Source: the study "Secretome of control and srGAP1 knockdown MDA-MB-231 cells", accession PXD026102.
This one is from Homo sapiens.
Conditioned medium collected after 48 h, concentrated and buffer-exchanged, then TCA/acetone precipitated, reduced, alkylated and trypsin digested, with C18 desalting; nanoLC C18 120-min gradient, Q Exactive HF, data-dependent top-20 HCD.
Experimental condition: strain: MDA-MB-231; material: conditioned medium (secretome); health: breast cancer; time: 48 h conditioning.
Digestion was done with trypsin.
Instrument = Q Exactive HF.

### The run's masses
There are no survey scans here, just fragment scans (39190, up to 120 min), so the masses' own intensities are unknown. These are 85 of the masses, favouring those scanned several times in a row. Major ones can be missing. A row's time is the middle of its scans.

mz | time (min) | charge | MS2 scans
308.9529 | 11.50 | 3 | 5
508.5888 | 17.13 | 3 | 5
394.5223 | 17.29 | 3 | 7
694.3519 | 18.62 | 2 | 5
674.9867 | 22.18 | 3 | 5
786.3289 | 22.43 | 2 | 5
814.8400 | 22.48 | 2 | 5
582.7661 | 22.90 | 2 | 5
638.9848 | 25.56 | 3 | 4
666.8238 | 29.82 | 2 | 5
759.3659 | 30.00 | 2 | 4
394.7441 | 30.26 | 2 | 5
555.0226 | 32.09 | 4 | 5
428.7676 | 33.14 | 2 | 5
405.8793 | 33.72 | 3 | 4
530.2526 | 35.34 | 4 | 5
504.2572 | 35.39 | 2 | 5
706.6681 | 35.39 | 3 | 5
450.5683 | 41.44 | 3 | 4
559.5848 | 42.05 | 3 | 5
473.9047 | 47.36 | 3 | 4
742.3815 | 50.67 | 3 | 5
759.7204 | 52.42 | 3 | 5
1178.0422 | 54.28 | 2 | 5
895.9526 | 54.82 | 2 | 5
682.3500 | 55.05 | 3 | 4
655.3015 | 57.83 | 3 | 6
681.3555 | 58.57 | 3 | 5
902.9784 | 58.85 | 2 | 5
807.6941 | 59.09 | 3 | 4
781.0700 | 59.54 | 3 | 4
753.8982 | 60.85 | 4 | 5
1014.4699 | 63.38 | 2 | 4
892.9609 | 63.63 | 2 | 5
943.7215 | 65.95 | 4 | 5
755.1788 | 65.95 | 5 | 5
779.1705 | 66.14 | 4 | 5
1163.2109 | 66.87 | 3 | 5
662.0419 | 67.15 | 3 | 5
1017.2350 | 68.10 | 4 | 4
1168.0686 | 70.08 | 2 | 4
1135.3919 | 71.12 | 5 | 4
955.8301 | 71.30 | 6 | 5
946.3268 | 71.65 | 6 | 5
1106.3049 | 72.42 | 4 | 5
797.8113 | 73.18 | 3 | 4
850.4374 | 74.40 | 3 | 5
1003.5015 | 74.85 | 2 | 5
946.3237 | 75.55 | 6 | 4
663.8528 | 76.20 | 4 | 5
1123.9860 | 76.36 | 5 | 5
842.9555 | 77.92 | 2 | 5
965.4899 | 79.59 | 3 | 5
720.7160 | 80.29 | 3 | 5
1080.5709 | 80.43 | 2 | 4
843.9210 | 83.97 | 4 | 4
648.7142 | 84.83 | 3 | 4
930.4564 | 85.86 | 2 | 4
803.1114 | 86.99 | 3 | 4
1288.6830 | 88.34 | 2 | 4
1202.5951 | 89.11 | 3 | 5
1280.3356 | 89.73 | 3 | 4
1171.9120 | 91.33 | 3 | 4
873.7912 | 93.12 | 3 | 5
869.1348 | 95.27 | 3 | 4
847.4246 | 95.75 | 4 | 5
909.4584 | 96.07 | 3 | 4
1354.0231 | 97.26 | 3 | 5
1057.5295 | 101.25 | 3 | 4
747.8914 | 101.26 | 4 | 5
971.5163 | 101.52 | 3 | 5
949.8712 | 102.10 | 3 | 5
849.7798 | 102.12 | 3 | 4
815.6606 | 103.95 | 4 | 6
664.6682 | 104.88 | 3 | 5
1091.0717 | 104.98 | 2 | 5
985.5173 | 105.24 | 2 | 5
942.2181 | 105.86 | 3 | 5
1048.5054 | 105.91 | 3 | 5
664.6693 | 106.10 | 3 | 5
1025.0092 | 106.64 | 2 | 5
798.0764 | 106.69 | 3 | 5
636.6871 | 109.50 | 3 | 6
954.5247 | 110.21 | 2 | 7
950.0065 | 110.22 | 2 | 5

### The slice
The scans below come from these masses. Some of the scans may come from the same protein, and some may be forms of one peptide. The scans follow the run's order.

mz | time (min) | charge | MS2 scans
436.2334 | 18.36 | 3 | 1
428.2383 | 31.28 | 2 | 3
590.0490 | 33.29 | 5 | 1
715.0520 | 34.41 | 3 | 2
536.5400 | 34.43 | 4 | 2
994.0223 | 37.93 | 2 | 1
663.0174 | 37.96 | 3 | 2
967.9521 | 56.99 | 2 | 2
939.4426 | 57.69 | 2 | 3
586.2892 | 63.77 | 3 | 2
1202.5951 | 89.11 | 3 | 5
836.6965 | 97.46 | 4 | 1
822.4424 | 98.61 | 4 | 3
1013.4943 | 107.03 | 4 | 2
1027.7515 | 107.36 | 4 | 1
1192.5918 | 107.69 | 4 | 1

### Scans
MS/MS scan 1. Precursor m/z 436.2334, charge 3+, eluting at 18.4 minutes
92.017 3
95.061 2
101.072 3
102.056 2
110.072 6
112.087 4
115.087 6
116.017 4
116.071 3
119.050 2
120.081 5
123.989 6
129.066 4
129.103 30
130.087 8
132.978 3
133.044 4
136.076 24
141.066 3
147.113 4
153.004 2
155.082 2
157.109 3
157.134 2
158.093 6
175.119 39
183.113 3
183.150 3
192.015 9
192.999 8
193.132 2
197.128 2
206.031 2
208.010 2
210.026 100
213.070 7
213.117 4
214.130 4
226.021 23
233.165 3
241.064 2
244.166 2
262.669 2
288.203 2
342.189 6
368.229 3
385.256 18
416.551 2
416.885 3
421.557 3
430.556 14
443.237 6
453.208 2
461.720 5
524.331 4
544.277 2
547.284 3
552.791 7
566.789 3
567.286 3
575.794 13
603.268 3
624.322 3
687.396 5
Peak identities: 175.119 -> y1 +R | 288.203 -> y2 +L | 385.256 -> y3 +P | 193.132 -> y3^2 | 547.284 -> y8^2 | 575.794 -> y9^2 +G | 214.130 -> b2 +RG | 342.189 -> b3 +Q | 443.237 -> b4 +T | 603.268 -> b5 +C(cam) | 461.720 -> b7^2 +YR | 566.789 -> b9^2 +PL | 157.109 -> y1-18 | 158.093 -> y1-17 | 368.229 -> y3-17 | 524.331 -> y4-17 | 262.669 -> y4-17^2 | 687.396 -> y5-17 | 567.286 -> y9-17^2 | 213.117 -> b4-18^2 | 453.208 -> b7-17^2 | 430.556 -> parent-17^3 | 101.072 -> imm(Q) | 112.087 -> imm(R-17) | 133.044 -> imm(C(cam)) | 136.076 -> imm(Y)
Putative peptide: RGQTC(cam)YRPLR - almost certain, 99%
From: Cathepsin Z (CTSZ, Q9UBR2)

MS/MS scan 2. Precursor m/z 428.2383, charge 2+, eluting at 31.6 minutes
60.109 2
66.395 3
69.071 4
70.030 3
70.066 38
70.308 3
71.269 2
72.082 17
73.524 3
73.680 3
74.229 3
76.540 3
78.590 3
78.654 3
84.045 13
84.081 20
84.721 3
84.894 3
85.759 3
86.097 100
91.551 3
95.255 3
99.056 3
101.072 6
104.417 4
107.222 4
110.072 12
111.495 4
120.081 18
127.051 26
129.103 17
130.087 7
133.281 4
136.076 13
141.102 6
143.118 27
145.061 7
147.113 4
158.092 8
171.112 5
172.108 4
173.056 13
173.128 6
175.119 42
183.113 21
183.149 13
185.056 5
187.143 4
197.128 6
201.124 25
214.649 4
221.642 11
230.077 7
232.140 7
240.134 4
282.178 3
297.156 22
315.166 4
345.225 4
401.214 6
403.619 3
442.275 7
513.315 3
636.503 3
Peak identities: 175.119 -> y1 +R | 232.140 -> y2 +G | 345.225 -> y3 +L | 442.275 -> y4 +P | 221.642 -> y4^2 | 513.315 -> y5 +A | 173.056 -> b2 +GD | 230.077 -> b3 +G | 158.092 -> y1-17 | 145.061 -> a2 | 70.066 -> imm(P) | 86.097 -> imm(L/I)
Putative peptide: GDGLAPLGR - almost certain, 99%
From: Cathepsin Z (CTSZ, Q9UBR2)

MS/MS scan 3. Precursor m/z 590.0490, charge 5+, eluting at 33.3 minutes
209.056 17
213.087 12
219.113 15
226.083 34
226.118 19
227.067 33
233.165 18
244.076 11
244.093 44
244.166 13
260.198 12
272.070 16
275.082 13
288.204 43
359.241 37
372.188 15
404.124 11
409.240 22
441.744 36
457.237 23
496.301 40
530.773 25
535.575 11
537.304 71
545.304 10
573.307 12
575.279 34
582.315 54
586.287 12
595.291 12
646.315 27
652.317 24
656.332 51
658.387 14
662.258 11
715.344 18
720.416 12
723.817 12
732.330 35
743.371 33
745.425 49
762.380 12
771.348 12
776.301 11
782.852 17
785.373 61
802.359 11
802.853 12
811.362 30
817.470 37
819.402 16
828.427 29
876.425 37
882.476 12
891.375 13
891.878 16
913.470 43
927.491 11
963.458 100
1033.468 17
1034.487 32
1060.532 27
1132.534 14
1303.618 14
Peak identities: 288.204 -> y2 +IR | 359.241 -> y3 +A | 496.301 -> y4 +H | 656.332 -> y5 +C(cam) | 785.373 -> y6 +E | 913.470 -> y7 +K | 457.237 -> y7^2 | 1060.532 -> y8 +F | 530.773 -> y8^2 | 595.291 -> y9^2 +E | 1303.618 -> y10 +N | 652.317 -> y10^2 | 732.330 -> y11^2 +C(cam) | 782.852 -> y12^2 +T | 811.362 -> y13^2 +G | 891.375 -> y14^2 +C(cam) | 244.093 -> b2 +DQ | 776.301 -> b6 | 586.287 -> y9-18^2 | 723.817 -> y11-17^2 | 802.359 -> y13-18^2 | 802.853 -> y13-17^2 | 226.083 -> b2-18 | 227.067 -> b2-17 | 275.082 -> internal C(cam)N | 404.124 -> internal C(cam)NE | 891.878 -> y14^2 isotope
Putative peptide: DQEC(cam)DKFNQC(cam)GTC(cam)NEFKEC(cam)HAIR - almost certain, 99%
From: Cathepsin Z (CTSZ, Q9UBR2)

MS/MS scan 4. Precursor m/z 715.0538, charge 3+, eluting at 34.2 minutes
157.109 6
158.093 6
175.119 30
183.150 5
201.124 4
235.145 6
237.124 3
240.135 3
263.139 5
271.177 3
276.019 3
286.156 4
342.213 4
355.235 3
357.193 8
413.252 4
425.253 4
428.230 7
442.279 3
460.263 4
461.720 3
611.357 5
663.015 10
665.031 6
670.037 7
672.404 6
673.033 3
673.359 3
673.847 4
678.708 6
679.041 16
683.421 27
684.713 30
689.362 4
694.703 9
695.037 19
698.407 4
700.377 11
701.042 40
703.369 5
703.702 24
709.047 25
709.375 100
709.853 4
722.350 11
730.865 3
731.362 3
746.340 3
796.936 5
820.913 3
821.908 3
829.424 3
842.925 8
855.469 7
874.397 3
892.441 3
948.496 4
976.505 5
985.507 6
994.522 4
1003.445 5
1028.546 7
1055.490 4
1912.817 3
Compared with scan 1, the neutral mass is about 836.46 Da heavier. The peaks in common include that scan's b7^2 and y1. Moved by the same mass, divided by the ion's charge: scan 1's y3^2 to 611.357 (y12^2 here).
Peak identities: 175.119 -> y1 +R | 442.279 -> y4 +PLG | 683.421 -> y7 +GLA | 342.213 -> y7^2 | 855.469 -> y9 +GD | 611.357 -> y12^2 +PLR | 663.015 -> y18^3 | 461.720 -> b7^2 | 730.865 -> b12^2 | 157.109 -> y1-18 | 158.093 -> y1-17 | 425.253 -> y4-17 | 985.507 -> y18-17^2 | 722.350 -> b12-17^2 | 842.925 -> b15-17^2 | 976.505 -> b18-17^2 | 709.047 -> parent-18^3 | 709.375 -> parent-17^3 | 731.362 -> b12^2 isotope
Putative peptide: RGQTC(cam)YRPLRGDGLAPLGR - highly likely, 90%
From: Cathepsin Z (CTSZ, Q9UBR2)

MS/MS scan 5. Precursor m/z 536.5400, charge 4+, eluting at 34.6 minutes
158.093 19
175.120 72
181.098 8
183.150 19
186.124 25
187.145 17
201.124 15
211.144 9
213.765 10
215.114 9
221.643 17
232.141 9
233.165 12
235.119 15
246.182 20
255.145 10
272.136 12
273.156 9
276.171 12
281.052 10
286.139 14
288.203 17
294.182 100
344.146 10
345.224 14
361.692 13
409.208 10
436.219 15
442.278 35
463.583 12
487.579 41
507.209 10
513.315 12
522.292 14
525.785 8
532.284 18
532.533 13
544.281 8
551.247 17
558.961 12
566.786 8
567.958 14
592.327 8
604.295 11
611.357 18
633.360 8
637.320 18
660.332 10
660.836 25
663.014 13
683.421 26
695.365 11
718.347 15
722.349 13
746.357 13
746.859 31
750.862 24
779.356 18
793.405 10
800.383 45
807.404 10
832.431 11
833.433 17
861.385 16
Same neutral mass as scan 4, at another charge and at about the same time. The peaks in common include that scan's y1, y4, y7, y12^2 and y18^3.
Peak identities: 175.120 -> y1 +R | 232.141 -> y2 +G | 345.224 -> y3 +L | 442.278 -> y4 +P | 221.643 -> y4^2 | 513.315 -> y5 +A | 683.421 -> y7 +GL | 611.357 -> y12^2 | 663.014 -> y18^3 | 566.786 -> b9^2 | 487.579 -> b12^3 +RGD | 544.281 -> b14^3 +GL | 567.958 -> b15^3 +A | 158.093 -> y1-17 | 215.114 -> y2-17 | 722.349 -> b12-17^2 | 750.862 -> b13-17^2 | 807.404 -> b14-17^2 | 532.284 -> parent-17^4 | 286.139 -> internal DGL | 532.533 -> parent-17^4 isotope
Putative peptide: RGQTC(cam)YRPLRGDGLAPLGR - almost certain, 99%
From: Cathepsin Z (CTSZ, Q9UBR2)

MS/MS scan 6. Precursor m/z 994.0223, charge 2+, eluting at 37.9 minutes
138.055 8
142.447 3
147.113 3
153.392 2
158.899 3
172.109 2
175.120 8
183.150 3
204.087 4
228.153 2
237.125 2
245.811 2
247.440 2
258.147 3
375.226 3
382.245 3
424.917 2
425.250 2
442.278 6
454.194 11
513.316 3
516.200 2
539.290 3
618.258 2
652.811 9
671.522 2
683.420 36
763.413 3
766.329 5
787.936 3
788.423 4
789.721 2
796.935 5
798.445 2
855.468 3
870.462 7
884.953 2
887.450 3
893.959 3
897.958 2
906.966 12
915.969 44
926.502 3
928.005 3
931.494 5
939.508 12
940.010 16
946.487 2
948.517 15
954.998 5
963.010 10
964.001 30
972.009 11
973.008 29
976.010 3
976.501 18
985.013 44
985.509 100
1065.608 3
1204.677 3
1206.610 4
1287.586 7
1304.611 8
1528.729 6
Against scan 5, this peptide measures about 156.10 Da lighter. Recurring here: scan 5's y1, y4, y5 and y7.
Peak identities: 175.120 -> y1 +R | 442.278 -> y4 +PLG | 513.316 -> y5 +A | 683.420 -> y7 +GL | 798.445 -> y8 +D | 855.468 -> y9 +G | 766.329 -> b6 | 1304.611 -> b11 | 652.811 -> b11^2 | 906.966 -> b17^2 | 425.250 -> y4-17 | 1204.677 -> y12-17 | 1287.586 -> b11-17 | 1528.729 -> b14-17 | 897.958 -> b17-18^2 | 985.013 -> parent-18^2 | 985.509 -> parent-17^2 | 539.290 -> internal PLRGD
Putative peptide: GQTC(cam)YRPLRGDGLAPLGR - highly likely, 90%
From: Cathepsin Z (CTSZ, Q9UBR2)

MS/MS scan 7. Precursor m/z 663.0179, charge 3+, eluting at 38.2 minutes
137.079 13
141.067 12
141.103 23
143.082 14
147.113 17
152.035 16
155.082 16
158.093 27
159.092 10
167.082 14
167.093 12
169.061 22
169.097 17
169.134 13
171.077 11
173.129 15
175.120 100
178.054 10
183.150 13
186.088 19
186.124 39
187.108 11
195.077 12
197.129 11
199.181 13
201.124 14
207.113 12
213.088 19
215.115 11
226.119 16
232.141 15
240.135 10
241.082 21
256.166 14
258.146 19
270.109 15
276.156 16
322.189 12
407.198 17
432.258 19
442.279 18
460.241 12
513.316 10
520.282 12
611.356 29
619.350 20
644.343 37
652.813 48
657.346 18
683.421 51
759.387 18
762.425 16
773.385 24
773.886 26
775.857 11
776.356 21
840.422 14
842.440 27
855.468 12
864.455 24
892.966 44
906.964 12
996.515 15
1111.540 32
Same neutral mass as scan 6, in a different charge state and at about the same time. Shared peaks include scan 6's b11^2, b17^2, y1, y4, y5, y7 and y9.
Peak identities: 175.120 -> y1 +R | 232.141 -> y2 +G | 442.279 -> y4 +PL | 513.316 -> y5 +A | 683.421 -> y7 +GL | 855.468 -> y9 +GD | 611.356 -> y12^2 +PLR | 186.088 -> b2 +GQ | 652.813 -> b11^2 | 773.385 -> b14^2 +GLA | 906.964 -> b17^2 +PLG | 215.115 -> y2-17 | 762.425 -> y14-17^2 | 842.440 -> y15-17^2 | 892.966 -> y16-17^2 | 169.061 -> b2-17 | 270.109 -> b3-17 | 158.093 -> a2 | 657.346 -> parent-17^3 | 141.103 -> internal AP-28 | 169.097 -> internal AP | 773.886 -> b14^2 isotope
Putative peptide: GQTC(cam)YRPLRGDGLAPLGR - highly likely, 90%
From: Cathepsin Z (CTSZ, Q9UBR2)

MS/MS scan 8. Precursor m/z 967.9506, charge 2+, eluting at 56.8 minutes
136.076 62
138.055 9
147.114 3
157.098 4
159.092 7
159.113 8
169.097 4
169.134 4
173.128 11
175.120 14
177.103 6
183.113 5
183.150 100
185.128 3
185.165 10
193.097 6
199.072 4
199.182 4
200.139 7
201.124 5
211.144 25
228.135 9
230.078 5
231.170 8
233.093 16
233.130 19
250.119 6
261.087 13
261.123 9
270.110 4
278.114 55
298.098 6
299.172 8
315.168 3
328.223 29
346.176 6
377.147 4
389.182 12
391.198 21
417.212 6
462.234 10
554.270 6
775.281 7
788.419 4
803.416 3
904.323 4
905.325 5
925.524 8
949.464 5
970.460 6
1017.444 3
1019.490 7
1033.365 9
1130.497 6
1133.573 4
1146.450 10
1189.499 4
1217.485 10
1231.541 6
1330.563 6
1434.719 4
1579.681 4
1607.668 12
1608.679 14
Peak identities: 231.170 -> y2 +IV | 328.223 -> y3 +P | 278.114 -> b2 +YN | 391.198 -> b3 +L | 462.234 -> b4 +A | 970.460 -> b8 | 1130.497 -> b9 +C(cam) | 1231.541 -> b10 +T | 1607.668 -> b13 +FGD(cam) | 261.087 -> b2-17 | 250.119 -> a2 | 1579.681 -> a13 | 299.172 -> internal NLA | 377.147 -> internal FGD(cam) | 136.076 -> imm(Y) | 1608.679 -> b13 isotope
Putative peptide: YNLAIEEHC(cam)TFGD(cam)PIV - more likely than not, 70%
From: Cathepsin Z (CTSZ, Q9UBR2), if the peptide is right

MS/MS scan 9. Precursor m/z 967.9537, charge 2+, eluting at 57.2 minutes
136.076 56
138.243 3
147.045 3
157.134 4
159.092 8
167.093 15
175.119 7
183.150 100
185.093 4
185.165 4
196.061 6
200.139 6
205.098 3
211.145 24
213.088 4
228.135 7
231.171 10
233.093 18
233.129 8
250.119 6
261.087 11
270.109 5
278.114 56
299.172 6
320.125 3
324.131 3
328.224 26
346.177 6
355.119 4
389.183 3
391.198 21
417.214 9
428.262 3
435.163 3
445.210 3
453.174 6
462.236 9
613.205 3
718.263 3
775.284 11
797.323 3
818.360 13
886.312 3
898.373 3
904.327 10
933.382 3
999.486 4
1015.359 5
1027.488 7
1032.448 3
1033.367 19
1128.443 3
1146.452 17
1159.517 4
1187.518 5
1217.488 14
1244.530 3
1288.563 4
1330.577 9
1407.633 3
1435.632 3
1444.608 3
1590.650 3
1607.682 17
Peak identities: 231.171 -> y2 +IV | 328.224 -> y3 +P | 278.114 -> b2 +YN | 391.198 -> b3 +L | 462.236 -> b4 +A | 1027.488 -> b8 | 1187.518 -> b9 +C(cam) | 1288.563 -> b10 +T | 1435.632 -> b11 +F | 1607.682 -> b13 +GD | 261.087 -> b2-17 | 445.210 -> b4-17 | 1590.650 -> b13-17 | 250.119 -> a2 | 999.486 -> a8 | 1159.517 -> a9 | 1407.633 -> a11 | 270.109 -> internal GDP | 299.172 -> internal NLA | 320.125 -> internal FGD | 435.163 -> internal EEH(cam)-18 | 453.174 -> internal EEH(cam) | 613.205 -> internal EEH(cam)C(cam) | 136.076 -> imm(Y)
Putative peptide: YNLAIEEH(cam)C(cam)TFGDPIV - about even, 50%; alternatively YNLAIEE(cam)HC(cam)TFGDPIV - less likely, 10%; alternatively YNLAIE(cam)EHC(cam)TFGDPIV - less likely, 10%
From: Cathepsin Z (CTSZ, Q9UBR2), if the peptide is right

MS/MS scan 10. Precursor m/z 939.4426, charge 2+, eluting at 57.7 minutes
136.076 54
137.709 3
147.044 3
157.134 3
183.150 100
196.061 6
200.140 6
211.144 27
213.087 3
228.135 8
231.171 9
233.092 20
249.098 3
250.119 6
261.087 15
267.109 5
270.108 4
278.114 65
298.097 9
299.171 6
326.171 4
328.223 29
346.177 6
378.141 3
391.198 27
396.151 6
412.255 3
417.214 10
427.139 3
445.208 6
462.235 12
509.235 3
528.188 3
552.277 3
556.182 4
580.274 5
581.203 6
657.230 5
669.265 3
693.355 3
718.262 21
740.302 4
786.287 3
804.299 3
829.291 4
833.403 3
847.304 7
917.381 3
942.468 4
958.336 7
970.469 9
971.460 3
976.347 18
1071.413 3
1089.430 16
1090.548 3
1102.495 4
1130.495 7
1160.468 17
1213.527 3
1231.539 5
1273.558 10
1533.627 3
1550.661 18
Peak identities: 231.171 -> y2 +IV | 328.223 -> y3 +P | 278.114 -> b2 +YN | 391.198 -> b3 +L | 462.235 -> b4 +A | 833.403 -> b7 +IEE | 970.469 -> b8 +H | 1130.495 -> b9 +C(cam) | 1231.539 -> b10 +T | 1550.661 -> b13 +FGD | 261.087 -> b2-17 | 445.208 -> b4-17 | 1213.527 -> b10-18 | 1533.627 -> b13-17 | 250.119 -> a2 | 942.468 -> a8 | 1102.495 -> a9 | 183.150 -> internal PI-28 | 200.140 -> internal NL-28 | 211.144 -> internal PI | 213.087 -> internal DP | 228.135 -> internal NL | 249.098 -> internal EH-18 | 267.109 -> internal EH | 270.108 -> internal GDP | 298.097 -> internal HC(cam) | 299.171 -> internal NLA | 326.171 -> internal DPI | 378.141 -> internal EEH-18 | 396.151 -> internal EEH | 412.255 -> internal NLAI | 427.139 -> internal EHC(cam) | 509.235 -> internal IEEH | 528.188 -> internal EHC(cam)T | 556.182 -> internal EEHC(cam) | 136.076 -> imm(Y)
Putative peptide: YNLAIEEHC(cam)TFGDPIV - almost certain, 99%
From: Cathepsin Z (CTSZ, Q9UBR2)

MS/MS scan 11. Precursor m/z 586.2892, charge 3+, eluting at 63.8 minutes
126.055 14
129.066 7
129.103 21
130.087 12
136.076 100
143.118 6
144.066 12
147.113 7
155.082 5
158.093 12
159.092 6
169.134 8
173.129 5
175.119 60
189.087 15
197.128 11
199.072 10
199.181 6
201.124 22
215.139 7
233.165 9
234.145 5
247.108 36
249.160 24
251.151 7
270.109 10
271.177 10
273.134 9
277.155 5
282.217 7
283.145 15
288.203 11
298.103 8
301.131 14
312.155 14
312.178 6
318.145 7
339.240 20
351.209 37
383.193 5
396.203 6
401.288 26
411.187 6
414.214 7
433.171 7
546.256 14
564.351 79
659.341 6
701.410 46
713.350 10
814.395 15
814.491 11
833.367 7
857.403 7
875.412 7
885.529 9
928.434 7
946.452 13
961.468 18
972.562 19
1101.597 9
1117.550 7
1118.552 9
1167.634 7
Peak identities: 175.119 -> y1 +R | 312.178 -> y2 +H | 713.350 -> y5 +SQW | 814.395 -> y6 +T | 961.468 -> y7 +F | 1117.550 -> y9 +GV | 158.093 -> y1-17 | 199.072 -> b2-18 | 312.155 -> b3-18 | 189.087 -> a2 | 136.076 -> imm(Y) | 159.092 -> imm(W) | 1118.552 -> y9 isotope
Putative peptide: DTLFYGVFTSQWHR - highly likely, 90%
From: Semaphorin-4B (SEMA4B, Q9NPR2)

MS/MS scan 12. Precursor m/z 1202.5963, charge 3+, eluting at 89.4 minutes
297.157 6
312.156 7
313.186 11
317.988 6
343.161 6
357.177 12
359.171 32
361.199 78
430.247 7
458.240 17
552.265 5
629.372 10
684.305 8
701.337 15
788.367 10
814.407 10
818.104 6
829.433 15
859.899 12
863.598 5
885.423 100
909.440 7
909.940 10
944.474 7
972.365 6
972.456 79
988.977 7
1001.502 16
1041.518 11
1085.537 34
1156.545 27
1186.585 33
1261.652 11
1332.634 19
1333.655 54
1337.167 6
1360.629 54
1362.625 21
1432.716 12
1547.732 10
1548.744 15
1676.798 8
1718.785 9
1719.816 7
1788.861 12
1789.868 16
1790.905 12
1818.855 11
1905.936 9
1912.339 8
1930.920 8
Peak identities: 361.199 -> y2 +WR | 701.337 -> y5 +PQD | 788.367 -> y6 +S | 885.423 -> y7 +P | 972.456 -> y8 +S | 1085.537 -> y9 +L | 1186.585 -> y10 +T | 1333.655 -> y11 +F | 1432.716 -> y12 +V | 1547.732 -> y13 +D | 1788.861 -> y15 +LQ | 944.474 -> y16^2 +V | 1001.502 -> y17^2 +N | 313.186 -> b3 +AQL | 829.433 -> b7 | 1041.518 -> b9 +PD | 1156.545 -> b10 +D | 1360.629 -> b12 +GF | 1718.785 -> b15 +PFN | 859.899 -> b15^2 | 909.440 -> b16^2 +V | 1930.920 -> b17 +L | 684.305 -> y5-17 | 1332.634 -> a12 | 343.161 -> internal QDV | 357.177 -> internal LQD | 359.171 -> internal PFN | 458.240 -> internal PFNV | 909.940 -> b16^2 isotope | 1548.744 -> y13 isotope | 1789.868 -> y15 isotope
Putative peptide: AQLLC(cam)SRPDDGFPFNVLQDVFTLSPSPQDWR - almost certain, 99%
From: Semaphorin-4B (SEMA4B, Q9NPR2)

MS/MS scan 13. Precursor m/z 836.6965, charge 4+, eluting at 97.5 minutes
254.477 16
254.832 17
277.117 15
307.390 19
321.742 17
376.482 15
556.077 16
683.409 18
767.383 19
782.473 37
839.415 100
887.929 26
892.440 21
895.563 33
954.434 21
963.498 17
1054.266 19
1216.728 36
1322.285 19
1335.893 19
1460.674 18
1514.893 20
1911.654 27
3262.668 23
Peak identities: 839.415 -> y7 | 954.434 -> y8 +D | 887.929 -> y16^2 | 683.409 -> b6 | 782.473 -> b7 +V | 895.563 -> b8 +L
Putative peptide: (cam)-AVKDLVVLLFETALLSSGFSLEDPQTHSNR - less likely, 20%; alternatively AVK(cam)DLVVLLFETALLSSGFSLEDPQTHSNR - less likely, 10%; alternatively AVKD(cam)LVVLLFETALLSSGFSLEDPQTHSNR - less likely, 5%
From: Heat shock protein HSP 90-beta (HSP90AB1, P08238), if the peptide is right

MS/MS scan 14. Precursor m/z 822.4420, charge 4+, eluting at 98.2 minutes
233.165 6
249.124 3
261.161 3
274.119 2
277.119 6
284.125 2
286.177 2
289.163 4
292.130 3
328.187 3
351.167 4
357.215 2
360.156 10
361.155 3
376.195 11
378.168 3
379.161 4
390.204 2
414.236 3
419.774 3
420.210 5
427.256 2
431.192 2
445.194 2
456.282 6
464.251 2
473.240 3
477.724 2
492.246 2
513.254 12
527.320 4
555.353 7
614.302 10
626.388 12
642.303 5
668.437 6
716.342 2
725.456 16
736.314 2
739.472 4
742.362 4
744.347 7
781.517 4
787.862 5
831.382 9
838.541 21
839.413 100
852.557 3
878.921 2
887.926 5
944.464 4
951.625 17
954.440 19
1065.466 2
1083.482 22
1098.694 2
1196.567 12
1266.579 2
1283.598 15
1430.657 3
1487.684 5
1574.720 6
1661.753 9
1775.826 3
Peak identities: 289.163 -> y2 +NR | 376.195 -> y3 +S | 513.254 -> y4 +H | 614.302 -> y5 +T | 742.362 -> y6 +Q | 839.413 -> y7 +P | 420.210 -> y7^2 | 954.440 -> y8 +D | 477.724 -> y8^2 | 1083.482 -> y9 +E | 1196.567 -> y10 +L | 1283.598 -> y11 +S | 642.303 -> y11^2 | 1430.657 -> y12 +F | 1487.684 -> y13 +G | 744.347 -> y13^2 | 1574.720 -> y14 +S | 787.862 -> y14^2 | 1661.753 -> y15 +S | 831.382 -> y15^2 | 887.926 -> y16^2 +L | 944.464 -> y17^2 +L | 414.236 -> b4 | 527.320 -> b5 +L | 626.388 -> b6 +V | 725.456 -> b7 +V | 838.541 -> b8 +L | 419.774 -> b8^2 | 951.625 -> b9 +L | 1098.694 -> b10 +F | 1065.466 -> y9-18 | 1266.579 -> y11-17 | 878.921 -> y16-18^2 | 233.165 -> internal LF-28 | 249.124 -> internal FE-28 | 261.161 -> internal LF | 274.119 -> internal SGF-18 | 277.119 -> internal FE | 286.177 -> internal TAL | 292.130 -> internal SGF | 328.187 -> internal DLV | 357.215 -> internal KDL | 360.156 -> internal FET-18 | 378.168 -> internal FET | 379.161 -> internal SSGF | 390.204 -> internal LFE | 427.256 -> internal DLVV | 445.194 -> internal SLED | 456.282 -> internal VKDL
Putative peptide: AVKDLVVLLFETALLSSGFSLEDPQTHSNR - almost certain, 99%
From: Heat shock protein HSP 90-beta (HSP90AB1, P08238)

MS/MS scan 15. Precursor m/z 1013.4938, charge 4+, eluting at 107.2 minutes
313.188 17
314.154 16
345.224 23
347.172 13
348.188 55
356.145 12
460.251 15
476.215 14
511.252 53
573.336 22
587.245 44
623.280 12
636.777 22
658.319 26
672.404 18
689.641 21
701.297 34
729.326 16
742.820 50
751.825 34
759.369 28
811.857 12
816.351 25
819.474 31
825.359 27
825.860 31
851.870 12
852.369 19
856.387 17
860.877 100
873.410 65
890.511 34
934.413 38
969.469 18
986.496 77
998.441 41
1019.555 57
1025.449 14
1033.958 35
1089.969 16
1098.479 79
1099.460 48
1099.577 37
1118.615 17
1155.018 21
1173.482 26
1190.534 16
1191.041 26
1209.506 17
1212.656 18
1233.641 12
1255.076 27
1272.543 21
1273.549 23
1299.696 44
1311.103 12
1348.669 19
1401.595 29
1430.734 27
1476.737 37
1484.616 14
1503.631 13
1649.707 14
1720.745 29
Peak identities: 348.188 -> y3 +SNK | 511.252 -> y4 +Y | 658.319 -> y5 +F | 759.369 -> y6 +T | 873.410 -> y7 +N | 986.496 -> y8 +I | 1099.577 -> y9 +I | 1212.656 -> y10 +L | 1299.696 -> y11 +S | 1430.734 -> y12 +M | 356.145 -> b3 +PEE | 729.326 -> b6 +VHH | 1173.482 -> b10 | 587.245 -> b10^2 | 1272.543 -> b11 +V | 636.777 -> b11^2 | 1401.595 -> b12 +E | 701.297 -> b12^2 | 751.825 -> b13^2 +T | 1649.707 -> b14 +F | 825.359 -> b14^2 | 1720.745 -> b15 +A | 860.877 -> b15^2 | 934.413 -> b16^2 +F | 623.280 -> b16^3 | 998.441 -> b17^2 +Q | 1033.958 -> b18^2 +A | 689.641 -> b18^3 | 1098.479 -> b19^2 +E | 1155.018 -> b20^2 +I | 1190.534 -> b21^2 +A | 1311.103 -> b23^2 +QL | 856.387 -> y7-17 | 969.469 -> y8-17 | 1484.616 -> b13-18 | 742.820 -> b13-18^2 | 816.351 -> b14-18^2 | 851.870 -> b15-18^2 | 1025.449 -> b18-17^2 | 1089.969 -> b19-17^2 | 313.188 -> internal IAQ | 347.172 -> internal AFQ | 476.215 -> internal FQAE | 825.860 -> b14^2 isotope | 852.369 -> b15-18^2 isotope | 1191.041 -> b21^2 isotope | 1273.549 -> b11 isotope
Putative peptide: PEEVHHGEEEVETFAFQAEIAQLMSLIINTFYSNK - almost certain, 99%
From: Heat shock protein HSP 90-beta (HSP90AB1, P08238)

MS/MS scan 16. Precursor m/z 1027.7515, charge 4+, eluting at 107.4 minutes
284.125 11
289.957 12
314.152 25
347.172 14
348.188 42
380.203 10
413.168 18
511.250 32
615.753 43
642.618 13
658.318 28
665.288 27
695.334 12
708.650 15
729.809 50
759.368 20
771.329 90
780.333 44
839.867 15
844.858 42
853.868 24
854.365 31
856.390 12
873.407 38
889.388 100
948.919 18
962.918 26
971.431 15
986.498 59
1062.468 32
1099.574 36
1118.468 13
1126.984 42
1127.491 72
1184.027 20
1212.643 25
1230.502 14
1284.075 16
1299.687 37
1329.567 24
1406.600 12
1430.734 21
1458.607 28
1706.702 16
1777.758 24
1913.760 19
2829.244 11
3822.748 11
Peak identities: 348.188 -> y3 +SNK | 511.250 -> y4 +Y | 658.318 -> y5 +F | 759.368 -> y6 +T | 873.407 -> y7 +N | 986.498 -> y8 +I | 1099.574 -> y9 +I | 1212.643 -> y10 +L | 1299.687 -> y11 +S | 1430.734 -> y12 +M | 284.125 -> b2 +PE(cam) | 413.168 -> b3 +E | 1230.502 -> b10 | 615.753 -> b10^2 | 1329.567 -> b11 +V | 665.288 -> b11^2 | 1458.607 -> b12 +E | 729.809 -> b12^2 | 780.333 -> b13^2 +T | 1706.702 -> b14 +F | 853.868 -> b14^2 | 1777.758 -> b15 +A | 889.388 -> b15^2 | 962.918 -> b16^2 +F | 1062.468 -> b18^2 +QA | 708.650 -> b18^3 | 1126.984 -> b19^2 +E | 856.390 -> y7-17 | 771.329 -> b13-18^2 | 844.858 -> b14-18^2 | 1118.468 -> b19-17^2 | 347.172 -> internal AFQ | 854.365 -> b14^2 isotope | 1127.491 -> b19^2 isotope
Putative peptide: PE(cam)EVHHGEEEVETFAFQAEIAQLMSLIINTFYSNK - about even, 40%; alternatively (cam)-PEEVHHGEEEVETFAFQAEIAQLMSLIINTFYSNK - less likely, 20%
From: Heat shock protein HSP 90-beta (HSP90AB1, P08238), if the peptide is right

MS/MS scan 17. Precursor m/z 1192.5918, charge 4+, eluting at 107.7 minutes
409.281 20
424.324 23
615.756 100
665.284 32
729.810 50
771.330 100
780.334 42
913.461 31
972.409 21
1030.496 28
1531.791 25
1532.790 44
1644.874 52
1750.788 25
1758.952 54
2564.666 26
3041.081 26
Peak identities: 1531.791 -> y12 | 1644.874 -> y13 +I | 771.330 -> b6 | 1532.790 -> y12 isotope
Putative peptide: (ac)-PEEVHHGEEEVETFAFQAEIAQLM(ox)SLIINTFYSNKEIFLR - about even, 60%
From: Heat shock protein HSP 90-beta (HSP90AB1, P08238), if the peptide is right

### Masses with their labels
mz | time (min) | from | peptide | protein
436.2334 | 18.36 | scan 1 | RGQTC(cam)YRPLR | CTSZ
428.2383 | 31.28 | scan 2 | GDGLAPLGR | CTSZ
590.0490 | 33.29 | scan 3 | DQEC(cam)DKFNQC(cam)GTC(cam)NEFKEC(cam)HAIR | CTSZ
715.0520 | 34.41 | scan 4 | RGQTC(cam)YRPLRGDGLAPLGR | CTSZ
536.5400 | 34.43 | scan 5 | RGQTC(cam)YRPLRGDGLAPLGR | CTSZ
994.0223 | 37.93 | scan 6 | GQTC(cam)YRPLRGDGLAPLGR | CTSZ
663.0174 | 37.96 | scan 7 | GQTC(cam)YRPLRGDGLAPLGR | CTSZ
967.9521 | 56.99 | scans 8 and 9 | YNLAIEEHC(cam)TFGD(cam)PIV (uncertain) | CTSZ, if the peptide is right
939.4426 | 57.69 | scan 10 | YNLAIEEHC(cam)TFGDPIV | CTSZ
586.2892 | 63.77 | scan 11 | DTLFYGVFTSQWHR | SEMA4B
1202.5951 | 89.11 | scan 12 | AQLLC(cam)SRPDDGFPFNVLQDVFTLSPSPQDWR | SEMA4B
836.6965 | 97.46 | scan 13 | (cam)-AVKDLVVLLFETALLSSGFSLEDPQTHSNR (only a guess) | HSP90AB1, if the peptide is right
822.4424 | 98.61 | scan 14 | AVKDLVVLLFETALLSSGFSLEDPQTHSNR | HSP90AB1
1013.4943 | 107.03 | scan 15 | PEEVHHGEEEVETFAFQAEIAQLMSLIINTFYSNK | HSP90AB1
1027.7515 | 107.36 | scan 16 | PE(cam)EVHHGEEEVETFAFQAEIAQLMSLIINTFYSNK (only a guess) | HSP90AB1, if the peptide is right
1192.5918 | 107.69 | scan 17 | (ac)-PEEVHHGEEEVETFAFQAEIAQLM(ox)SLIINTFYSNKEIFLR (uncertain) | HSP90AB1, if the peptide is right

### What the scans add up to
- Scans 1, 2, 3, 4, 5, 6, 7 and 10: 6 peptides of Cathepsin Z (CTSZ, Q9UBR2). These scans cover residues 29-47, 161-183 and 288-303 of its 303 residues. Scans 8 and 9 may belong here too.
- Scans 11 and 12: 2 peptides of Semaphorin-4B (SEMA4B, Q9NPR2). These scans cover residues 306-350 of its 837 residues.
- Scans 14 and 15: 2 peptides of Heat shock protein HSP 90-beta (HSP90AB1, P08238). These scans cover residues 2-36 and 650-679 of its 724 residues. Scans 13, 16 and 17 may belong here too.